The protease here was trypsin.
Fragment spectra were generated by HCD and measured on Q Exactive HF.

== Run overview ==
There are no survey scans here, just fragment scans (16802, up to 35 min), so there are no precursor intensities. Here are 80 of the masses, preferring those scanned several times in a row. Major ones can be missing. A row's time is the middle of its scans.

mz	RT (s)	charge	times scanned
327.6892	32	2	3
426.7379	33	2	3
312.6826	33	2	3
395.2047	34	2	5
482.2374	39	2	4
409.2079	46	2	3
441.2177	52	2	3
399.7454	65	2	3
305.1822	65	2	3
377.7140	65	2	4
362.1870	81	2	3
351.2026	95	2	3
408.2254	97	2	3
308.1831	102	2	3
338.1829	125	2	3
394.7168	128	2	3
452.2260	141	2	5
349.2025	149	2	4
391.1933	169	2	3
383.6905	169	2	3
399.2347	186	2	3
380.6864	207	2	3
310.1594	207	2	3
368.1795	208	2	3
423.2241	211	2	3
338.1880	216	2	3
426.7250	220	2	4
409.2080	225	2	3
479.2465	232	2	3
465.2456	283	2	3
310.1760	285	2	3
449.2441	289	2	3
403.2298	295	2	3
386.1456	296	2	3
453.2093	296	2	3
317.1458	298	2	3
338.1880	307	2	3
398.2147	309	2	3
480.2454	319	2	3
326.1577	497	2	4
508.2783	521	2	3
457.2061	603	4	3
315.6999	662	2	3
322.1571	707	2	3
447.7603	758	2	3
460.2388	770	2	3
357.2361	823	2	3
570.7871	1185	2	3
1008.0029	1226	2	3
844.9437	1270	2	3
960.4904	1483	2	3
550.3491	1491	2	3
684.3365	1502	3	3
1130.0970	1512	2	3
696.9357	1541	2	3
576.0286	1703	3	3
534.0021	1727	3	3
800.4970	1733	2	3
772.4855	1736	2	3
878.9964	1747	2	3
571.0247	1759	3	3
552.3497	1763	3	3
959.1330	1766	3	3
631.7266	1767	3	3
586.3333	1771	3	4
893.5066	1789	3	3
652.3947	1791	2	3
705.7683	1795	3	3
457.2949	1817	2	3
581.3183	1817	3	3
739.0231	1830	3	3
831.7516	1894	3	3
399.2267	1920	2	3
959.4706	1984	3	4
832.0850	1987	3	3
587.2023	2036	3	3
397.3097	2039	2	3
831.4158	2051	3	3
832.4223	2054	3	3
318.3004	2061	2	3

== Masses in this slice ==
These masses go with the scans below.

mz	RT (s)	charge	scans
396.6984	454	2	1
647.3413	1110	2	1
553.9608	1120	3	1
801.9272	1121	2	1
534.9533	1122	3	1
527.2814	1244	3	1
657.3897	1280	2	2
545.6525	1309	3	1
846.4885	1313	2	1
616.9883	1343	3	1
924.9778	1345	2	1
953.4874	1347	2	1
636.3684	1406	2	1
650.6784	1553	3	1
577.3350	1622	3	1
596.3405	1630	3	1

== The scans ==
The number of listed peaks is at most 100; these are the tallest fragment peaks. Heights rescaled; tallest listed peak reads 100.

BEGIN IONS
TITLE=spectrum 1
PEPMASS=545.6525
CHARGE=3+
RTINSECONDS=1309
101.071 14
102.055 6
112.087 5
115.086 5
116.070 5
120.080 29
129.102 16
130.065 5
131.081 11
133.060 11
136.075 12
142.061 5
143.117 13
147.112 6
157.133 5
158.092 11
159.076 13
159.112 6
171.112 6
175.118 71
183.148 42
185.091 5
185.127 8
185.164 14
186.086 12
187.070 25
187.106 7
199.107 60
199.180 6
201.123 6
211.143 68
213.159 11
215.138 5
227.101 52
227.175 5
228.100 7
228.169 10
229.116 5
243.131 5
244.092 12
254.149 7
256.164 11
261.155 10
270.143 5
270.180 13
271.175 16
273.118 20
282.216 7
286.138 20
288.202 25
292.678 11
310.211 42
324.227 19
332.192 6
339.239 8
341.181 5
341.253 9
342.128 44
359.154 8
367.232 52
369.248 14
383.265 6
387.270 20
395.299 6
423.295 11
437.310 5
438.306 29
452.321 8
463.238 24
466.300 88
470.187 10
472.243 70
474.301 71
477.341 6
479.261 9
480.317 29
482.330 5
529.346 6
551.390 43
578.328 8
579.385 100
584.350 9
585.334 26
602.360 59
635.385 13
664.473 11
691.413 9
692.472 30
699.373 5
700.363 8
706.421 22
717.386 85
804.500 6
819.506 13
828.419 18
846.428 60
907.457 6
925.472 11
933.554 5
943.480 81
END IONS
Fragment ions:
m/z 101.071: imm Q
m/z 102.055: imm E
m/z 112.087: imm R-NH3
m/z 158.092: y1-NH3+
m/z 159.112: internal-SV-CO
m/z 175.118: y1+
m/z 183.148: a2+
m/z 185.164: internal-LV-CO
m/z 187.106: internal-SV
m/z 199.107: internal-PE-CO
m/z 211.143: b2+
m/z 213.159: internal-LV
m/z 227.101: internal-PE
m/z 244.092: internal-DQ
m/z 256.164: internal-VGV
m/z 270.180: internal-LVG
m/z 271.175: y2-NH3+
m/z 288.202: y2+
m/z 292.678: y5-H2O++
m/z 310.211: internal-PLV
m/z 324.227: b3+
m/z 342.128: internal-PED
m/z 367.232: internal-PLVG
m/z 369.248: internal-LVGV
m/z 387.270: y3+
m/z 395.299: a4+
m/z 423.295: b4+
m/z 452.321: a5+
m/z 463.238: y8-H2O++
m/z 466.300: internal-PLVGV
m/z 470.187: internal-PEDQ
m/z 472.243: y8++
m/z 474.301: y4+
m/z 480.317: b5+
m/z 551.390: a6+
m/z 579.385: b6+
m/z 584.350: y5-H2O+
m/z 585.334: y5-NH3+
m/z 602.360: y5+
m/z 664.473: a7+
m/z 692.472: b7+
m/z 699.373: y6-H2O+
m/z 700.363: y6-NH3+
m/z 717.386: y6+
m/z 828.419: y7-H2O+
m/z 846.428: y7+
m/z 925.472: y8-H2O+
m/z 943.480: y8+
Candidate peptides:
  IPLVGVIPEDQSVLR	99%

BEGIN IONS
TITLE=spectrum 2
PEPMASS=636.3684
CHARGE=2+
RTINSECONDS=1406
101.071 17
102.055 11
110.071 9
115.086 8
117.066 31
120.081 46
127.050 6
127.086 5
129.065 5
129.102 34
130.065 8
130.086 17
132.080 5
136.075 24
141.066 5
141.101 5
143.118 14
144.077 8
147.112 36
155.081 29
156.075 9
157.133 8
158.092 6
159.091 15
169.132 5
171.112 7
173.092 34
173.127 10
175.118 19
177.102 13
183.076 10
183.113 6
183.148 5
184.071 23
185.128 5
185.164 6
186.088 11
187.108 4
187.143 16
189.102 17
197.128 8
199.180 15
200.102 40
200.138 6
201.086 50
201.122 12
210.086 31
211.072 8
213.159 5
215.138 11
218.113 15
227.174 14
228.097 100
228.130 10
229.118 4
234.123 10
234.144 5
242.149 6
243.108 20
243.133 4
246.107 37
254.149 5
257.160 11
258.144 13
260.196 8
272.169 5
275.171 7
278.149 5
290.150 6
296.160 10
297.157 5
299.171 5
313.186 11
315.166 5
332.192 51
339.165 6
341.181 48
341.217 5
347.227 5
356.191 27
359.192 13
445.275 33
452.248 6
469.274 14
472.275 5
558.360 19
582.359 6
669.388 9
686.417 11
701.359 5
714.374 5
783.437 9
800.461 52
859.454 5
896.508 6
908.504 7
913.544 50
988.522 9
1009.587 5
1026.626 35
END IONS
Fragment ions:
m/z 101.071: imm Q
m/z 117.066: a1+
m/z 129.102: y1-H2O+
m/z 130.086: y1-NH3+
m/z 143.118: internal-LG-CO
m/z 147.112: y1+
m/z 158.092: internal-GQ-CO
m/z 171.112: internal-LG
m/z 186.088: internal-GQ
m/z 187.143: internal-TL-CO
m/z 197.128: internal-TL-H2O
m/z 199.180: internal-LL-CO
m/z 215.138: internal-TL
m/z 218.113: a2+
m/z 227.174: internal-LL
m/z 228.097: b2-H2O+
m/z 242.149: internal-QL
m/z 243.108: internal-NQ
m/z 246.107: b2+
m/z 257.160: y2-H2O+
m/z 258.144: y2-NH3+
m/z 275.171: y2+
m/z 299.171: internal-LGQ
m/z 315.166: y3-NH3+
m/z 332.192: y3+
m/z 341.181: b3-H2O+
m/z 341.217: internal-LLN
m/z 356.191: internal-LNQ
m/z 359.192: b3+
m/z 445.275: y4+
m/z 469.274: internal-LLNQ
m/z 472.275: b4+
m/z 558.360: y5+
m/z 669.388: y6-NH3+
m/z 686.417: y6+
m/z 714.374: b6+
m/z 783.437: y7-NH3+
m/z 800.461: y7+
m/z 896.508: y8-NH3+
m/z 913.544: y8+
m/z 1026.626: y9+
Candidate peptides:
  [Carbamidomethyl]-STLLNQLLGQK	70%

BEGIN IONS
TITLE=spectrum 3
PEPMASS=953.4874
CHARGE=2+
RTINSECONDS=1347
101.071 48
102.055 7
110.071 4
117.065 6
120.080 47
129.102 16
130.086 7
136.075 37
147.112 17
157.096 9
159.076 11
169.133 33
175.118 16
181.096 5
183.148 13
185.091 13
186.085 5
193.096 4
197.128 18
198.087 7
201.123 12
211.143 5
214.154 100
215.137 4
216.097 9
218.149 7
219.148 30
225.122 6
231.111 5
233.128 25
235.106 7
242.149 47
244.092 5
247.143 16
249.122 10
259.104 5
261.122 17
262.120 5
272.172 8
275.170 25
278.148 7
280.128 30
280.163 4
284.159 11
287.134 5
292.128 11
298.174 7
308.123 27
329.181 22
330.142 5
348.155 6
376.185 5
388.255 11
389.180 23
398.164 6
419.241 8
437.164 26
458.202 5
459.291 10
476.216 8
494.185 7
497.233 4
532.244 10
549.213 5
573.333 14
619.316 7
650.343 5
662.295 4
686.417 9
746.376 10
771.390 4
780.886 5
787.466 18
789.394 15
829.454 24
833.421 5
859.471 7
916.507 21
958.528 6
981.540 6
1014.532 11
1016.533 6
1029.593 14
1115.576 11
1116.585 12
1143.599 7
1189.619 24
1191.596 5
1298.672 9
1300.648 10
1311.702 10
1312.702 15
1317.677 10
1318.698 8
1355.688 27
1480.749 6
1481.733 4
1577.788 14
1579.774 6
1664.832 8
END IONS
Fragment ions:
m/z 101.071: a1+
m/z 102.055: imm E
m/z 129.102: y1-H2O+
m/z 130.086: y1-NH3+
m/z 136.075: imm Y
m/z 147.112: y1+
m/z 201.123: y2-NH3+
m/z 214.154: a2+
m/z 218.149: y2+
m/z 242.149: b2+
m/z 275.170: y3+
m/z 280.163: internal-LSP-H2O
m/z 298.174: internal-LSP
m/z 329.181: b3+
m/z 330.142: internal-SPY-H2O
m/z 348.155: internal-SPY
m/z 388.255: y4+
m/z 389.180: internal-PYQ
m/z 459.291: y5+
m/z 476.216: internal-SPYQ
m/z 549.213: internal-PYQC[Carbamidomethyl]
m/z 573.333: y6+
m/z 650.343: y12-H2O++
m/z 662.295: internal-PYQC[Carbamidomethyl]L
m/z 686.417: y7+
m/z 780.886: y14-NH3++
m/z 787.466: y8+
m/z 789.394: y14++
m/z 916.507: y9+
m/z 1029.593: y10+
m/z 1189.619: y11+
m/z 1300.648: y12-NH3+
m/z 1317.677: y12+
m/z 1480.749: y13+
m/z 1577.788: y14+
m/z 1664.832: y15+
Candidate peptides:
  [Carbamidomethyl]-ALSPYQC[Carbamidomethyl]LETLNALGAK	70%

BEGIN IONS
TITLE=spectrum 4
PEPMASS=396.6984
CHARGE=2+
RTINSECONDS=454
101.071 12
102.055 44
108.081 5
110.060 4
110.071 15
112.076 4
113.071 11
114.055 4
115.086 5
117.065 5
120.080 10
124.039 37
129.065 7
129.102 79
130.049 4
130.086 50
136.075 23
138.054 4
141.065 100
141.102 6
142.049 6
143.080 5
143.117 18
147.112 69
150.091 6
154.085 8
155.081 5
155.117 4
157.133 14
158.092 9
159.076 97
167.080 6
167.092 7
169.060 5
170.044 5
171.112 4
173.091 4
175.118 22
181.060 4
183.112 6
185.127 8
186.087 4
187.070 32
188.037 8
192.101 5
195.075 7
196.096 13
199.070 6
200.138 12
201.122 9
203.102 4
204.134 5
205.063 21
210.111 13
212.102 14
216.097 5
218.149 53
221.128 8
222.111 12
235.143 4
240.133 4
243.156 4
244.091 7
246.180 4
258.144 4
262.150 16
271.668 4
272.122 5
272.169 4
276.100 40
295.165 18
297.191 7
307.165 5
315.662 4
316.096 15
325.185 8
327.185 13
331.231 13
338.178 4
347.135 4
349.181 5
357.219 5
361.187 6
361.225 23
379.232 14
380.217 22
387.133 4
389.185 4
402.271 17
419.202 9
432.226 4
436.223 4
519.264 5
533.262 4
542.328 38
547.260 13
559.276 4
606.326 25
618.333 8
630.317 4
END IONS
Fragment ions:
m/z 102.055: imm E
m/z 129.102: y1-H2O+
m/z 130.086: y1-NH3+
m/z 147.112: y1+
m/z 159.076: a2+
m/z 169.060: b2-H2O+
m/z 187.070: b2+
m/z 200.138: y2-H2O+
m/z 201.122: y2-NH3+
m/z 216.097: a3+
m/z 218.149: y2+
m/z 244.091: b3+
m/z 276.100: internal-GM[Oxidation]A
m/z 331.231: y3+
m/z 389.185: internal-GM[Oxidation]AI
m/z 402.271: y4+
m/z 542.328: y6-CH4SO+
m/z 606.326: y6+
Candidate peptides:
  GEGM[Oxidation]AIAK	90%

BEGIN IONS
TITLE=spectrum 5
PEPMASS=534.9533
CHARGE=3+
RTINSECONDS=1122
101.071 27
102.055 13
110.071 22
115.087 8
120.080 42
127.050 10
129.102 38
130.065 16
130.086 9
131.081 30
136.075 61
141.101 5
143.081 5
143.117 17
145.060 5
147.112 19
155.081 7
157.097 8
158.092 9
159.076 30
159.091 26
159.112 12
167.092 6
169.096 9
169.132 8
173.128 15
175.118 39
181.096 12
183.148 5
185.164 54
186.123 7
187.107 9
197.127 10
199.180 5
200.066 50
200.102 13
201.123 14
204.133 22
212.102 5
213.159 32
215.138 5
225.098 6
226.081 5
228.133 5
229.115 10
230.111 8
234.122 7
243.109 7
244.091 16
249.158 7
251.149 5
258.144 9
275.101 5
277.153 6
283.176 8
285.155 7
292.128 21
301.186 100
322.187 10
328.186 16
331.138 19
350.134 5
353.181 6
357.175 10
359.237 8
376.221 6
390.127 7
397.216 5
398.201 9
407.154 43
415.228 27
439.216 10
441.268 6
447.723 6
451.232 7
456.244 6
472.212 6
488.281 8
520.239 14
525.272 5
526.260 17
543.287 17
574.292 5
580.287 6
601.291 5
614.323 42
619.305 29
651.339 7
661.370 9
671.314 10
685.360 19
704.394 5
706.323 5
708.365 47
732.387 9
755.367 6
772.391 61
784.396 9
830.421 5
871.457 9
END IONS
Fragment ions:
m/z 101.071: imm Q
m/z 129.102: y1-H2O+
m/z 130.086: y1-NH3+
m/z 136.075: imm Y
m/z 147.112: y1+
m/z 185.164: a2+
m/z 186.123: y2-H2O+
m/z 187.107: y2-NH3+
m/z 204.133: y2+
m/z 212.102: internal-SAA-H2O
m/z 213.159: b2+
m/z 230.111: internal-SAA
m/z 258.144: internal-VSA
m/z 283.176: y3-H2O+
m/z 301.186: y3+
m/z 328.186: internal-DLV
m/z 357.175: internal-QDL
m/z 376.221: b3+
m/z 397.216: y4-H2O+
m/z 398.201: y4-NH3+
m/z 407.154: internal-YQD
m/z 415.228: y4+
m/z 456.244: internal-QDLV
m/z 520.239: internal-LYQD
m/z 526.260: y5-NH3+
m/z 543.287: y5+
m/z 601.291: b5-H2O+
m/z 614.323: y6+
m/z 619.305: b5+
m/z 685.360: y7+
m/z 704.394: a6+
m/z 732.387: b6+
m/z 755.367: y8-NH3+
m/z 772.391: y8+
m/z 871.457: y9+
Candidate peptides:
  VLYQDLVSAAQNPGK	99%

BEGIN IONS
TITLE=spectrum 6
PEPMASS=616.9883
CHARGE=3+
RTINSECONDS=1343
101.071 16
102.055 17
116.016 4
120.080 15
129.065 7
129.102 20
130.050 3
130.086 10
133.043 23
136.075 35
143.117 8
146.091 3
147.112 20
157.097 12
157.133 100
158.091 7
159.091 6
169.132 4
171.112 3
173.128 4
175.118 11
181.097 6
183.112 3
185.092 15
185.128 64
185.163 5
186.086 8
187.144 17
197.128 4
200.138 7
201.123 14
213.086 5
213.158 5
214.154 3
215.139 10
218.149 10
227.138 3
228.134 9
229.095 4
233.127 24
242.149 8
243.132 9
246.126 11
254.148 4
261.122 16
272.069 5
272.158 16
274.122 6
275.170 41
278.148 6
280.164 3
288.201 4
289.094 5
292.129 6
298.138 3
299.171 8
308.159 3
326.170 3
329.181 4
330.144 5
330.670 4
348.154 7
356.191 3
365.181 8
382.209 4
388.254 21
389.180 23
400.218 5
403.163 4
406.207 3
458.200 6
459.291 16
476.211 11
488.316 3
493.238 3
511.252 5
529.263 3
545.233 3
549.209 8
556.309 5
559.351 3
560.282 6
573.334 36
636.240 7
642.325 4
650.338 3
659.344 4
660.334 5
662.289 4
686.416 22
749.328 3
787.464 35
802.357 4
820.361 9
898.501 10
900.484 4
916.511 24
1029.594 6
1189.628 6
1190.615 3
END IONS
Fragment ions:
m/z 101.071: imm Q
m/z 102.055: imm E
m/z 129.065: internal-GA
m/z 129.102: y1-H2O+
m/z 130.086: y1-NH3+
m/z 133.043: imm C(cam)
m/z 136.075: imm Y
m/z 143.117: internal-LG-CO
m/z 147.112: y1+
m/z 157.097: internal-SP-CO
m/z 157.133: a2+
m/z 158.091: internal-NA-CO
m/z 171.112: internal-LG
m/z 185.092: internal-SP
m/z 185.128: b2+
m/z 186.086: internal-NA
m/z 187.144: internal-TL-CO
m/z 197.128: internal-TL-H2O
m/z 200.138: y2-H2O+
m/z 201.123: y2-NH3+
m/z 215.139: internal-TL
m/z 218.149: y2+
m/z 228.134: internal-LN
m/z 233.127: internal-PY-CO
m/z 242.149: internal-ALG
m/z 243.132: internal-LE
m/z 246.126: internal-C[Carbamidomethyl]L-CO
m/z 254.148: b3-H2O+
m/z 261.122: internal-PY
m/z 272.158: b3+
m/z 274.122: internal-C[Carbamidomethyl]L
m/z 275.170: y3+
m/z 289.094: internal-QC[Carbamidomethyl]
m/z 292.129: internal-YQ
m/z 299.171: internal-LNA
m/z 329.181: internal-TLN
m/z 330.144: internal-SPY-H2O
m/z 348.154: internal-SPY
m/z 356.191: internal-NALG
m/z 388.254: y4+
m/z 389.180: internal-PYQ
m/z 400.218: internal-TLNA
m/z 403.163: internal-C[Carbamidomethyl]LE
m/z 459.291: y5+
m/z 476.211: internal-SPYQ
m/z 549.209: internal-PYQC[Carbamidomethyl]
m/z 556.309: y6-NH3+
m/z 573.334: y6+
m/z 642.325: b6-H2O+
m/z 650.338: y12-H2O++
m/z 659.344: y12++
m/z 660.334: b6+
m/z 686.416: y7+
m/z 787.464: y8+
m/z 802.357: b7-H2O+
m/z 820.361: b7+
m/z 898.501: y9-H2O+
m/z 916.511: y9+
m/z 1029.594: y10+
m/z 1189.628: y11+
Candidate peptides:
  ALSPYQC[Carbamidomethyl]LETLNALGAK	99%

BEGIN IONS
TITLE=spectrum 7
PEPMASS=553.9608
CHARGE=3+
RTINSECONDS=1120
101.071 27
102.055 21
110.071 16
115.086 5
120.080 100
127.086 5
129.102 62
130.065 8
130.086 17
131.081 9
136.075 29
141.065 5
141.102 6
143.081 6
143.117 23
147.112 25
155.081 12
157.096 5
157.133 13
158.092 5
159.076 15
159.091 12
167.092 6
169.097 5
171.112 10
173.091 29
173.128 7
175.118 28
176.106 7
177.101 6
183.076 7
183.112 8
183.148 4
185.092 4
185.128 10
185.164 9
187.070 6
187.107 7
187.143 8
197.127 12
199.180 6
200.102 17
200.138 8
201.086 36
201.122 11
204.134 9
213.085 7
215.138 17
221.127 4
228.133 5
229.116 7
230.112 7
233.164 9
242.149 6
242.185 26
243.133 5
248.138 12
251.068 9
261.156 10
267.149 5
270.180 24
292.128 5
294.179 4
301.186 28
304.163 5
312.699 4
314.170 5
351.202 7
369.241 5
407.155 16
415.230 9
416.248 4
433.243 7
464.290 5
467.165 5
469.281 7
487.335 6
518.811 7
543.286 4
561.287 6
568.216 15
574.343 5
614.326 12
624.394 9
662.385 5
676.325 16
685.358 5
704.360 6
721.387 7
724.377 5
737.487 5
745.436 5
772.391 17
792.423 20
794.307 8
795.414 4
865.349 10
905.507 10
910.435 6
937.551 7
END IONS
Relative to scan 5, this peptide measures about 57.02 Da heavier. Recurring here: that scan's y1+, y2+, y3+, y4+, y5+, y6+, y7+ and y8+. Shifted by that mass: that scan's b2+ to 270.180, b3+ to 433.243, b5+ to 676.325.
Fragment ions:
m/z 101.071: imm Q
m/z 129.102: a1+
m/z 130.086: y1-NH3+
m/z 136.075: imm Y
m/z 147.112: y1+
m/z 157.096: b1+
m/z 187.107: y2-NH3+
m/z 204.134: y2+
m/z 230.112: internal-SAA
m/z 242.185: a2+
m/z 270.180: b2+
m/z 301.186: y3+
m/z 407.155: internal-YQD
m/z 415.230: y4+
m/z 433.243: b3+
m/z 543.286: y5+
m/z 614.326: y6+
m/z 676.325: b5+
m/z 685.358: y7+
m/z 772.391: y8+
Candidate peptides:
  [Carbamidomethyl]-VLYQDLVSAAQNPGK	90%

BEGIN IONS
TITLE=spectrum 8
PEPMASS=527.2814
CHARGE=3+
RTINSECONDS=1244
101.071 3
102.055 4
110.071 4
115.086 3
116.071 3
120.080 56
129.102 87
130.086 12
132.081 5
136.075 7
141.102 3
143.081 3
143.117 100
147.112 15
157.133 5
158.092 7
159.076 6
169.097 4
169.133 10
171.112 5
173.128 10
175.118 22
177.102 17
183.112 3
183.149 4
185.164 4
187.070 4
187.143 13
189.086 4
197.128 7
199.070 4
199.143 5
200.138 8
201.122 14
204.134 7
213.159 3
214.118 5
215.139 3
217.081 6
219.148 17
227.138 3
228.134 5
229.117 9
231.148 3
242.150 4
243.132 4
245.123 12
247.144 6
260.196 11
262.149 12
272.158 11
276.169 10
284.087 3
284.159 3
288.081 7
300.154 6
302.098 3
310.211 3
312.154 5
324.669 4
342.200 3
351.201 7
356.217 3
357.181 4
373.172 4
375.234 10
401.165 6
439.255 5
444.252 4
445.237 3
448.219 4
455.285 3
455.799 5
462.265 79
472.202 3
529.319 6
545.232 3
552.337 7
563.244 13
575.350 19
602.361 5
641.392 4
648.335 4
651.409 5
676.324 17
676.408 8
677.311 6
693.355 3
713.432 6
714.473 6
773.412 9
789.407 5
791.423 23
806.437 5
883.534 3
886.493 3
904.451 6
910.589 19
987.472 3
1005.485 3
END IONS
Fragment ions:
m/z 120.080: imm F
m/z 158.092: y1-NH3+
m/z 175.118: y1+
m/z 245.123: y2-NH3+
m/z 262.149: y2+
m/z 276.169: b2+
m/z 288.081: internal-GDD
m/z 342.200: internal-DIL
m/z 375.234: y3+
m/z 401.165: internal-GDDI
m/z 444.252: y4-H2O+
m/z 445.237: y4-NH3+
m/z 448.219: b4+
m/z 462.265: y4+
m/z 545.232: b5-H2O+
m/z 563.244: b5+
m/z 575.350: y5+
m/z 648.335: a6+
m/z 676.324: b6+
m/z 773.412: y7-H2O+
m/z 789.407: b7+
m/z 791.423: y7+
m/z 886.493: y8-H2O+
m/z 987.472: b9-H2O+
m/z 1005.485: b9+
Candidate peptides:
  FKGDDILDTISLSR	98%

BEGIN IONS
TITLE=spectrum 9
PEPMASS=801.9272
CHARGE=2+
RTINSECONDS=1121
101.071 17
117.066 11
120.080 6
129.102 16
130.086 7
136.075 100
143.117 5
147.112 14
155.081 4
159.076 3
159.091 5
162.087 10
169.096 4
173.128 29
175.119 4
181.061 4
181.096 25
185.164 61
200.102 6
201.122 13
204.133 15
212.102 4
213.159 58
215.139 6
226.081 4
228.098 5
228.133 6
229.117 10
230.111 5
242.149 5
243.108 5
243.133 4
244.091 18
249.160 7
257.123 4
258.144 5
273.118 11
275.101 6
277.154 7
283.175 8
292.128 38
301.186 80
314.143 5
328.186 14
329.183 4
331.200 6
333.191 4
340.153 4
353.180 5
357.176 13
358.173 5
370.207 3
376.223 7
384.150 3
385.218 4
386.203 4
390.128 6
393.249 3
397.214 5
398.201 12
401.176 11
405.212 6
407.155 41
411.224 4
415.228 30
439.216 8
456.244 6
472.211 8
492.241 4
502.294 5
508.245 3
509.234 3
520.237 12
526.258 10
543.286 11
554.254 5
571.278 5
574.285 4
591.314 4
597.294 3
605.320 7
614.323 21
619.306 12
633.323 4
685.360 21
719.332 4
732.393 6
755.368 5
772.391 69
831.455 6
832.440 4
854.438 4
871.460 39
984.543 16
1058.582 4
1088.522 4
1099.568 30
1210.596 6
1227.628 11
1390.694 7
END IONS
The same neutral mass as scan 5, in a different charge state and at about the same time. Shared peaks include scan 5's y2+, y3+, y4+, y5+, y6+, y7+, y8+ and y9+.
Fragment ions:
m/z 101.071: imm Q
m/z 129.102: y1-H2O+
m/z 130.086: y1-NH3+
m/z 136.075: imm Y
m/z 147.112: y1+
m/z 155.081: internal-PG
m/z 159.076: internal-SA
m/z 185.164: a2+
m/z 200.102: internal-AQ
m/z 201.122: internal-DL-CO
m/z 204.133: y2+
m/z 212.102: internal-NP
m/z 213.159: b2+
m/z 229.117: internal-DL
m/z 230.111: internal-SAA
m/z 243.108: internal-QN
m/z 244.091: internal-QD
m/z 249.160: internal-LY-CO
m/z 258.144: internal-VSA
m/z 277.154: internal-LY
m/z 283.175: y3-H2O+
m/z 292.128: internal-YQ
m/z 301.186: y3+
m/z 314.143: internal-AQN
m/z 328.186: internal-DLV
m/z 329.183: internal-VSAA
m/z 357.176: internal-QDL
m/z 358.173: internal-SAAQ
m/z 376.223: b3+
m/z 398.201: y4-NH3+
m/z 405.212: internal-LYQ
m/z 407.155: internal-YQD
m/z 415.228: y4+
m/z 456.244: internal-QDLV
m/z 520.237: internal-LYQD
m/z 526.258: y5-NH3+
m/z 543.286: y5+
m/z 591.314: a5+
m/z 597.294: y6-NH3+
m/z 614.323: y6+
m/z 619.306: b5+
m/z 685.360: y7+
m/z 732.393: b6+
m/z 755.368: y8-NH3+
m/z 772.391: y8+
m/z 831.455: b7+
m/z 854.438: y9-NH3+
m/z 871.460: y9+
m/z 984.543: y10+
m/z 1099.568: y11+
m/z 1210.596: y12-NH3+
m/z 1227.628: y12+
m/z 1390.694: y13+
Candidate peptides:
  VLYQDLVSAAQNPGK	99%

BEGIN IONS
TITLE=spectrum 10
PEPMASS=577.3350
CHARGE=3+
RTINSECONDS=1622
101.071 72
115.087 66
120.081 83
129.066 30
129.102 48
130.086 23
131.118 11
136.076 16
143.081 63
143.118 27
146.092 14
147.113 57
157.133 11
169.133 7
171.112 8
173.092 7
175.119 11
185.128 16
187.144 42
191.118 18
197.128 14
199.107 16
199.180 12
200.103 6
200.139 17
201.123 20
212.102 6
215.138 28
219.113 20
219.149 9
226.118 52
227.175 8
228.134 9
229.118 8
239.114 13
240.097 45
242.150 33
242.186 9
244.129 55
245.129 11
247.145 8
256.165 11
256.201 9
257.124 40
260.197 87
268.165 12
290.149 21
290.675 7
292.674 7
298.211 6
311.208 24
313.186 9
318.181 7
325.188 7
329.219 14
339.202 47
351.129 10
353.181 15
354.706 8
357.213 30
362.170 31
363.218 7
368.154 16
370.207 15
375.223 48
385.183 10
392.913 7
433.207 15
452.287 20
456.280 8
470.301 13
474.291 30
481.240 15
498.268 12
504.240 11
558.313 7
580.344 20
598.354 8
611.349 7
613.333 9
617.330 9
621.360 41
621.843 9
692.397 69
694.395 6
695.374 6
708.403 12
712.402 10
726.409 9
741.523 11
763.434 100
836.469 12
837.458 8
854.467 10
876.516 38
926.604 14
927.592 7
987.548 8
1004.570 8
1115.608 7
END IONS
Fragment ions:
m/z 101.071: imm Q
m/z 115.087: a2+
m/z 120.081: imm F
m/z 129.102: y1-H2O+
m/z 130.086: y1-NH3+
m/z 143.081: b2+
m/z 147.113: y1+
m/z 157.133: internal-LA-CO
m/z 173.092: internal-AT
m/z 185.128: internal-LA
m/z 187.144: internal-TI-CO
m/z 191.118: internal-AF-CO
m/z 197.128: internal-TI-H2O
m/z 199.180: internal-IL-CO
m/z 201.123: internal-DL-CO
m/z 215.138: internal-TI
m/z 219.113: internal-AF
m/z 219.149: internal-FV-CO
m/z 226.118: b3-H2O+
m/z 227.175: internal-IL
m/z 229.118: internal-DL
m/z 242.150: internal-LQ
m/z 242.186: y2-H2O+
m/z 244.129: b3+
m/z 247.145: internal-FV
m/z 256.165: internal-LAA
m/z 257.124: internal-QQ
m/z 260.197: y2+
m/z 290.149: internal-AAF
m/z 313.186: internal-QLA
m/z 318.181: internal-AFV
m/z 329.219: a4+
m/z 339.202: b4-H2O+
m/z 357.213: b4+
m/z 362.170: internal-FVD
m/z 370.207: internal-LQQ
m/z 375.223: y3+
m/z 385.183: internal-QQQ
m/z 433.207: internal-AFVD
m/z 452.287: b5-H2O+
m/z 456.280: y4-H2O+
m/z 470.301: b5+
m/z 474.291: y4+
m/z 498.268: internal-LQQQ
m/z 558.313: y10-NH3++
m/z 580.344: b6-H2O+
m/z 598.354: b6+
m/z 621.360: y5+
m/z 621.843: y11-H2O++
m/z 692.397: y6+
m/z 708.403: b7-H2O+
m/z 726.409: b7+
m/z 763.434: y7+
m/z 836.469: b8-H2O+
m/z 854.467: b8+
m/z 876.516: y8+
m/z 987.548: y9-NH3+
m/z 1004.570: y9+
m/z 1115.608: y10-NH3+
Candidate peptides:
  AATILQQQLAAFVDLK	90%

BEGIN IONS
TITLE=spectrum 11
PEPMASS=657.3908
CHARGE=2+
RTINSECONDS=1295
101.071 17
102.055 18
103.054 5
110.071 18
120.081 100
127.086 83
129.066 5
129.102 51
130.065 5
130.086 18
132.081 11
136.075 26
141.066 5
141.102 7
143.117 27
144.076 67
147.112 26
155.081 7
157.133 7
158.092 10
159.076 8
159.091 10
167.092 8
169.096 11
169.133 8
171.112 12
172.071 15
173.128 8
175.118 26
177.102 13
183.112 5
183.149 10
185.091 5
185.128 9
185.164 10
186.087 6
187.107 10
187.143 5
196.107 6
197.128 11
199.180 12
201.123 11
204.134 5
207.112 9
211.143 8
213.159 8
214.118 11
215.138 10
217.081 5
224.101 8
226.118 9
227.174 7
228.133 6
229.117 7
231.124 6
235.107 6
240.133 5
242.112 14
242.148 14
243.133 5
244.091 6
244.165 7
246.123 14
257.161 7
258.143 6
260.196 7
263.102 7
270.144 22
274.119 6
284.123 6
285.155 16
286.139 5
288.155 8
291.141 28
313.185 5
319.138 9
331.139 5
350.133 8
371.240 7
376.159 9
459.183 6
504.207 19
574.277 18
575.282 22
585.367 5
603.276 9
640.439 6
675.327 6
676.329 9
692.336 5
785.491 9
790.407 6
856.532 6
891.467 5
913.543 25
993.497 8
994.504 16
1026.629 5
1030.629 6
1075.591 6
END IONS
Fragment ions:
m/z 158.092: y1-NH3+
m/z 175.118: y1+
m/z 257.161: y2-NH3+
m/z 270.144: b3-H2O+
m/z 288.155: b3+
m/z 371.240: y3+
m/z 585.367: y5+
m/z 785.491: y7+
m/z 856.532: y8+
m/z 913.543: y9+
m/z 1026.629: y10+
Candidate peptides:
  SSLLGASLTLPVR	90%

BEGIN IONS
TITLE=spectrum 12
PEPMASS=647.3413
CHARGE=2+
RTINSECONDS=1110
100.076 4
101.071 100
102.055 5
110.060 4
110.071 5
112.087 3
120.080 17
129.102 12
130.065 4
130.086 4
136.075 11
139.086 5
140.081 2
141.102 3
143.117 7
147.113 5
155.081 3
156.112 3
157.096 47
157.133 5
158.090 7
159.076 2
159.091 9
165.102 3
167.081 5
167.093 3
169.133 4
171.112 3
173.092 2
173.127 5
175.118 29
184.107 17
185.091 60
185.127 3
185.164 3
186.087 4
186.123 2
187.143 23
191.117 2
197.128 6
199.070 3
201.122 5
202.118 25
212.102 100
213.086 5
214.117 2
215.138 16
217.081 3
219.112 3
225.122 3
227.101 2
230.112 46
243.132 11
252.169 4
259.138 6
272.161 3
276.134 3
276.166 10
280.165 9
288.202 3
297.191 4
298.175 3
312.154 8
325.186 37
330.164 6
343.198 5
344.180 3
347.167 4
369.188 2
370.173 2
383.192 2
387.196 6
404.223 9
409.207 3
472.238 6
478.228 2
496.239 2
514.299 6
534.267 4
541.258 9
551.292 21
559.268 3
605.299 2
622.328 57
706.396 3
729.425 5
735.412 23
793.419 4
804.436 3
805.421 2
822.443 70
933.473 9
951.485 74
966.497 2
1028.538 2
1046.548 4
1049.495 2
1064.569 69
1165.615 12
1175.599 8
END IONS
Fragment ions:
m/z 101.071: a1+
m/z 102.055: imm E
m/z 112.087: imm R-NH3
m/z 120.080: imm F
m/z 157.133: internal-IA-CO
m/z 158.090: y1-NH3+
m/z 173.127: internal-SI-CO
m/z 175.118: y1+
m/z 185.127: internal-IA
m/z 187.143: internal-TL-CO
m/z 191.117: internal-AF-CO
m/z 197.128: internal-TL-H2O
m/z 199.070: internal-ES-H2O
m/z 201.122: internal-SI
m/z 202.118: a2+
m/z 212.102: b2-H2O+
m/z 215.138: internal-TL
m/z 217.081: internal-ES
m/z 219.112: internal-AF
m/z 225.122: internal-LE-H2O
m/z 230.112: b2+
m/z 243.132: internal-LE
m/z 259.138: y2-NH3+
m/z 272.161: internal-SIA
m/z 276.134: internal-FQ
m/z 276.166: y2+
m/z 312.154: internal-LES-H2O
m/z 325.186: b3-H2O+
m/z 330.164: internal-LES
m/z 343.198: b3+
m/z 344.180: internal-TLE
m/z 387.196: y3-NH3+
m/z 404.223: y3+
m/z 472.238: b4+
m/z 534.267: y4-NH3+
m/z 541.258: b5-H2O+
m/z 551.292: y4+
m/z 559.268: b5+
m/z 605.299: y5-NH3+
m/z 622.328: y5+
m/z 735.412: y6+
m/z 804.436: y7-H2O+
m/z 805.421: y7-NH3+
m/z 822.443: y7+
m/z 933.473: y8-H2O+
m/z 951.485: y8+
m/z 1064.569: y9+
m/z 1165.615: y10+
Candidate peptides:
  [Carbamidomethyl]-ATLESIAFQTR	85%

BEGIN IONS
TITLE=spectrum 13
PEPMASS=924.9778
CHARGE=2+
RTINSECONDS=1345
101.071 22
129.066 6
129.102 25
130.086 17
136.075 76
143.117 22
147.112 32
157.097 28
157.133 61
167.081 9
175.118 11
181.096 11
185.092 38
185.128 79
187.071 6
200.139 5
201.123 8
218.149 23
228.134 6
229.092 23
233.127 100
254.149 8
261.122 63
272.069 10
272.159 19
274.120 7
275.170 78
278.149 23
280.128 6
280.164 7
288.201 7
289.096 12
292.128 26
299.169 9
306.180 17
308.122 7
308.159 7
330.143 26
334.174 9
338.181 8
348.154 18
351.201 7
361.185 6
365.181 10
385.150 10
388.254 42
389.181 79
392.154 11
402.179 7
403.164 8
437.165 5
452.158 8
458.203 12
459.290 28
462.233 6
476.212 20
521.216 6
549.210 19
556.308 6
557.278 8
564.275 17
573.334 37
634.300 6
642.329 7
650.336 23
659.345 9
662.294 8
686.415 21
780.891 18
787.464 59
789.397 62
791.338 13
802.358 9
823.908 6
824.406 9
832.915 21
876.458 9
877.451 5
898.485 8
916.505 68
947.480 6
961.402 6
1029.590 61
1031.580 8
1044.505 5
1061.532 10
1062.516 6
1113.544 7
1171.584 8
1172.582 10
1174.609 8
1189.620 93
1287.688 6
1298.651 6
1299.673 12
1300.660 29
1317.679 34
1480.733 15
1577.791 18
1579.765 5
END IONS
Same neutral mass as scan 6, at another charge and at about the same time. The peaks in common include scan 6's y5+, y6+, y7+, y8+, y9+, y10+, y11+ and y12++.
Fragment ions:
m/z 101.071: imm Q
m/z 129.066: internal-GA
m/z 129.102: y1-H2O+
m/z 130.086: y1-NH3+
m/z 136.075: imm Y
m/z 147.112: y1+
m/z 157.097: internal-SP-CO
m/z 157.133: a2+
m/z 167.081: internal-SP-H2O
m/z 185.092: internal-SP
m/z 185.128: b2+
m/z 200.139: y2-H2O+
m/z 201.123: y2-NH3+
m/z 218.149: y2+
m/z 228.134: internal-LN
m/z 233.127: internal-PY-CO
m/z 254.149: b3-H2O+
m/z 261.122: internal-PY
m/z 272.159: b3+
m/z 274.120: internal-C[Carbamidomethyl]L
m/z 275.170: y3+
m/z 289.096: internal-QC[Carbamidomethyl]
m/z 292.128: internal-YQ
m/z 299.169: internal-LNA
m/z 330.143: internal-SPY-H2O
m/z 348.154: internal-SPY
m/z 351.201: b4-H2O+
m/z 385.150: internal-C[Carbamidomethyl]LE-H2O
m/z 388.254: y4+
m/z 389.181: internal-PYQ
m/z 402.179: internal-QC[Carbamidomethyl]L
m/z 403.164: internal-C[Carbamidomethyl]LE
m/z 452.158: internal-YQC[Carbamidomethyl]
m/z 459.290: y5+
m/z 476.212: internal-SPYQ
m/z 549.210: internal-PYQC[Carbamidomethyl]
m/z 556.308: y6-NH3+
m/z 573.334: y6+
m/z 650.336: y12-H2O++
m/z 659.345: y12++
m/z 662.294: internal-PYQC[Carbamidomethyl]L
m/z 686.415: y7+
m/z 780.891: y14-NH3++
m/z 787.464: y8+
m/z 789.397: y14++
m/z 791.338: internal-PYQC[Carbamidomethyl]LE
m/z 802.358: b7-H2O+
m/z 823.908: y15-H2O++
m/z 824.406: y15-NH3++
m/z 832.915: y15++
m/z 916.505: y9+
m/z 1029.590: y10+
m/z 1189.620: y11+
m/z 1299.673: y12-H2O+
m/z 1300.660: y12-NH3+
m/z 1317.679: y12+
m/z 1480.733: y13+
m/z 1577.791: y14+
Candidate peptides:
  ALSPYQC[Carbamidomethyl]LETLNALGAK	99%

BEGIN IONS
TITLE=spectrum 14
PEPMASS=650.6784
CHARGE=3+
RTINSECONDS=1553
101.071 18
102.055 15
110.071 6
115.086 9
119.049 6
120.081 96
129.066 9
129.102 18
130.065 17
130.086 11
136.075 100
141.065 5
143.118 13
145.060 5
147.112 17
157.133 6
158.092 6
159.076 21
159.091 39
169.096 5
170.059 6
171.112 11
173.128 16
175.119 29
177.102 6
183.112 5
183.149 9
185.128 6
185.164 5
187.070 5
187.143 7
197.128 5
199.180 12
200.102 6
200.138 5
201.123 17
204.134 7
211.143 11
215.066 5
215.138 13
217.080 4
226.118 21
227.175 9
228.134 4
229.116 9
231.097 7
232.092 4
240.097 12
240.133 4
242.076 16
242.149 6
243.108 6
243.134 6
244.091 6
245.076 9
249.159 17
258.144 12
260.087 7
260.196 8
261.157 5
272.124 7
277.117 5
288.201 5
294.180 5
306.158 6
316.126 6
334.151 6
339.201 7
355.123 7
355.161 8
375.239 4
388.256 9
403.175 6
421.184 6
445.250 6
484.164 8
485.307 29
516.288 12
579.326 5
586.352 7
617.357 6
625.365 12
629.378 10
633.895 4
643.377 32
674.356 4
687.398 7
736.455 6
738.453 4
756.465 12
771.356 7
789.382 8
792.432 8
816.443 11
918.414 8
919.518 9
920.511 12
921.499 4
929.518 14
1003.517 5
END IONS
Fragment ions:
m/z 101.071: imm Q
m/z 102.055: a1+
m/z 120.081: imm F
m/z 129.102: y1-H2O+
m/z 130.086: y1-NH3+
m/z 136.075: imm Y
m/z 147.112: y1+
m/z 240.097: b2-H2O+
m/z 260.196: y2+
m/z 339.201: internal-PQL
m/z 355.123: b3-H2O+
m/z 388.256: y3+
m/z 484.164: b4-H2O+
m/z 485.307: y4+
m/z 586.352: y5+
m/z 625.365: y6-H2O+
m/z 643.377: y6+
m/z 738.453: y7-H2O+
m/z 756.465: y7+
m/z 771.356: b7+
m/z 918.414: b8+
m/z 919.518: y8+
Candidate peptides:
  EQDEIVGFLYLGTPQLK	99%

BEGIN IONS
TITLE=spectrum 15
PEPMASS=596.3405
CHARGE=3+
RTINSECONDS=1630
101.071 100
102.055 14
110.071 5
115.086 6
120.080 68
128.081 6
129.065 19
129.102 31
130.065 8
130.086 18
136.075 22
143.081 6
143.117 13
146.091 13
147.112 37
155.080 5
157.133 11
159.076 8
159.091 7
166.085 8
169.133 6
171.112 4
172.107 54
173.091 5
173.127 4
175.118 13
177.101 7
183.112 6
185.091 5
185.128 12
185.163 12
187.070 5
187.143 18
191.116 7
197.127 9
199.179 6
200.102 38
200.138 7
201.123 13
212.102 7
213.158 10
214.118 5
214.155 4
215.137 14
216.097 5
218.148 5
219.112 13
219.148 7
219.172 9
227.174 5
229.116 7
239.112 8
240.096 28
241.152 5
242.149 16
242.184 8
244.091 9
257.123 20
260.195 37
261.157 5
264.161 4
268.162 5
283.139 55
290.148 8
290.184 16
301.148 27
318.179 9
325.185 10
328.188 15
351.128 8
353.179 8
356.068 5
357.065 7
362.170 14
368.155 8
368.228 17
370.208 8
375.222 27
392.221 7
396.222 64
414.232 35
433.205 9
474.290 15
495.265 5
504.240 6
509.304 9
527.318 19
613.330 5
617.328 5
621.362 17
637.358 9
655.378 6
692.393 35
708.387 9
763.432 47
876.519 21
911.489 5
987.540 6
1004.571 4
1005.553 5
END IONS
Compared with scan 10, this peptide measures about 57.02 Da heavier. Shared peaks include that scan's y2+, y3+, y4+, y5+, y6+, y7+, y8+ and y9+. Moved by the same mass: that scan's b2+ to 200.102, b3+ to 301.148, b4+ to 414.232, b5+ to 527.318, b6+ to 655.378.
Fragment ions:
m/z 101.071: a1+
m/z 115.086: internal-AA-CO
m/z 120.080: imm F
m/z 129.065: b1+
m/z 129.102: y1-H2O+
m/z 130.086: y1-NH3+
m/z 143.081: internal-AA
m/z 147.112: y1+
m/z 155.080: internal-AT-H2O
m/z 157.133: internal-LA-CO
m/z 172.107: a2+
m/z 173.091: internal-AT
m/z 185.128: internal-LA
m/z 187.143: internal-TI-CO
m/z 191.116: internal-AF-CO
m/z 197.127: internal-TI-H2O
m/z 199.179: internal-IL-CO
m/z 200.102: b2+
m/z 201.123: internal-DL-CO
m/z 214.155: internal-LQ-CO
m/z 215.137: internal-TI
m/z 219.112: internal-AF
m/z 227.174: internal-IL
m/z 229.116: internal-DL
m/z 242.149: internal-LQ
m/z 242.184: y2-H2O+
m/z 257.123: internal-QQ
m/z 260.195: y2+
m/z 283.139: b3-H2O+
m/z 290.148: internal-AAF
m/z 301.148: b3+
m/z 318.179: internal-AFV
m/z 362.170: internal-FVD
m/z 370.208: internal-LQQ
m/z 375.222: y3+
m/z 396.222: b4-H2O+
m/z 414.232: b4+
m/z 433.205: internal-AFVD
m/z 474.290: y4+
m/z 509.304: b5-H2O+
m/z 527.318: b5+
m/z 621.362: y5+
m/z 637.358: b6-H2O+
m/z 655.378: b6+
m/z 692.393: y6+
m/z 763.432: y7+
m/z 876.519: y8+
m/z 911.489: b8+
m/z 987.540: y9-NH3+
m/z 1004.571: y9+
Candidate peptides:
  [Carbamidomethyl]-AATILQQQLAAFVDLK	85%

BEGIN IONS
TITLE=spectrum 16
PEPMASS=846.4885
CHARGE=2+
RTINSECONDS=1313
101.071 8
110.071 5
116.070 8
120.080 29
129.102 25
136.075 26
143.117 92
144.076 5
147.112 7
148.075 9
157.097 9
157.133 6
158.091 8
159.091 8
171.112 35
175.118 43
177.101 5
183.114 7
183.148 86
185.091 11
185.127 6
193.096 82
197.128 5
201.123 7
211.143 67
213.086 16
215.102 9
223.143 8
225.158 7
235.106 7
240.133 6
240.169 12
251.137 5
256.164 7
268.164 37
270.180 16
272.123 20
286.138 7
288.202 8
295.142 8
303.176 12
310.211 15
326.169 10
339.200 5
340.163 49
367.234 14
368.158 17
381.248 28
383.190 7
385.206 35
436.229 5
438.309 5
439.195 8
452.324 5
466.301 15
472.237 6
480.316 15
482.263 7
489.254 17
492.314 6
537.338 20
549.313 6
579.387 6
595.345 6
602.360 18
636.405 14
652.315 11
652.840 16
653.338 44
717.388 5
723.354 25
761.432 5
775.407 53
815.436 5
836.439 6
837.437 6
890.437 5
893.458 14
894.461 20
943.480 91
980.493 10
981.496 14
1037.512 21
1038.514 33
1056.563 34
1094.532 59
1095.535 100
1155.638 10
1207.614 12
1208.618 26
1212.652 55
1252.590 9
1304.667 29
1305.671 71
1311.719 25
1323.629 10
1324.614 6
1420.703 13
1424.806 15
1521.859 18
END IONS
Relative to scan 1, the neutral mass is about 57.03 Da heavier. Recurring here: that scan's y1+, y2+, y5+, y6+ and y8+. Shifted by that mass: scan 1's b2+ to 268.164, b3+ to 381.248, b4+ to 480.316, b5+ to 537.338, b6+ to 636.405.
Fragment ions:
m/z 101.071: imm Q
m/z 143.117: a1+
m/z 158.091: y1-NH3+
m/z 171.112: b1+
m/z 175.118: y1+
m/z 240.169: a2+
m/z 256.164: internal-VGV
m/z 268.164: b2+
m/z 270.180: internal-LVG
m/z 288.202: y2+
m/z 310.211: internal-PLV
m/z 367.234: internal-PLVG
m/z 381.248: b3+
m/z 452.324: a4+
m/z 466.301: internal-PLVGV
m/z 480.316: b4+
m/z 537.338: b5+
m/z 579.387: internal-PLVGVI
m/z 602.360: y5+
m/z 636.405: b6+
m/z 717.388: y6+
m/z 761.432: y14++
m/z 943.480: y8+
m/z 1056.563: y9+
m/z 1155.638: y10+
m/z 1212.652: y11+
m/z 1311.719: y12+
m/z 1424.806: y13+
m/z 1521.859: y14+
Candidate peptides:
  [Carbamidomethyl]-IPLVGVIPEDQSVLR	85%

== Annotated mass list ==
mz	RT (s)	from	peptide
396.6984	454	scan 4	GEGM[Oxidation]AIAK
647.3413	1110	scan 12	[Carbamidomethyl]-ATLESIAFQTR
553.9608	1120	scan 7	[Carbamidomethyl]-VLYQDLVSAAQNPGK
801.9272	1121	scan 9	VLYQDLVSAAQNPGK
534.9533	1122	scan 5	VLYQDLVSAAQNPGK
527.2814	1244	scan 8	FKGDDILDTISLSR
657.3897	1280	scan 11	SSLLGASLTLPVR
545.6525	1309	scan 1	IPLVGVIPEDQSVLR
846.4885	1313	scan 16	[Carbamidomethyl]-IPLVGVIPEDQSVLR
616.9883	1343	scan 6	ALSPYQC[Carbamidomethyl]LETLNALGAK
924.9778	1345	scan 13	ALSPYQC[Carbamidomethyl]LETLNALGAK
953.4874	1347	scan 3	[Carbamidomethyl]-ALSPYQC[Carbamidomethyl]LETLNALGAK (uncertain)
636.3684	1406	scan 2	[Carbamidomethyl]-STLLNQLLGQK (uncertain)
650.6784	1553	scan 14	EQDEIVGFLYLGTPQLK
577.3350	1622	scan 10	AATILQQQLAAFVDLK
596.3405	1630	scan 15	[Carbamidomethyl]-AATILQQQLAAFVDLK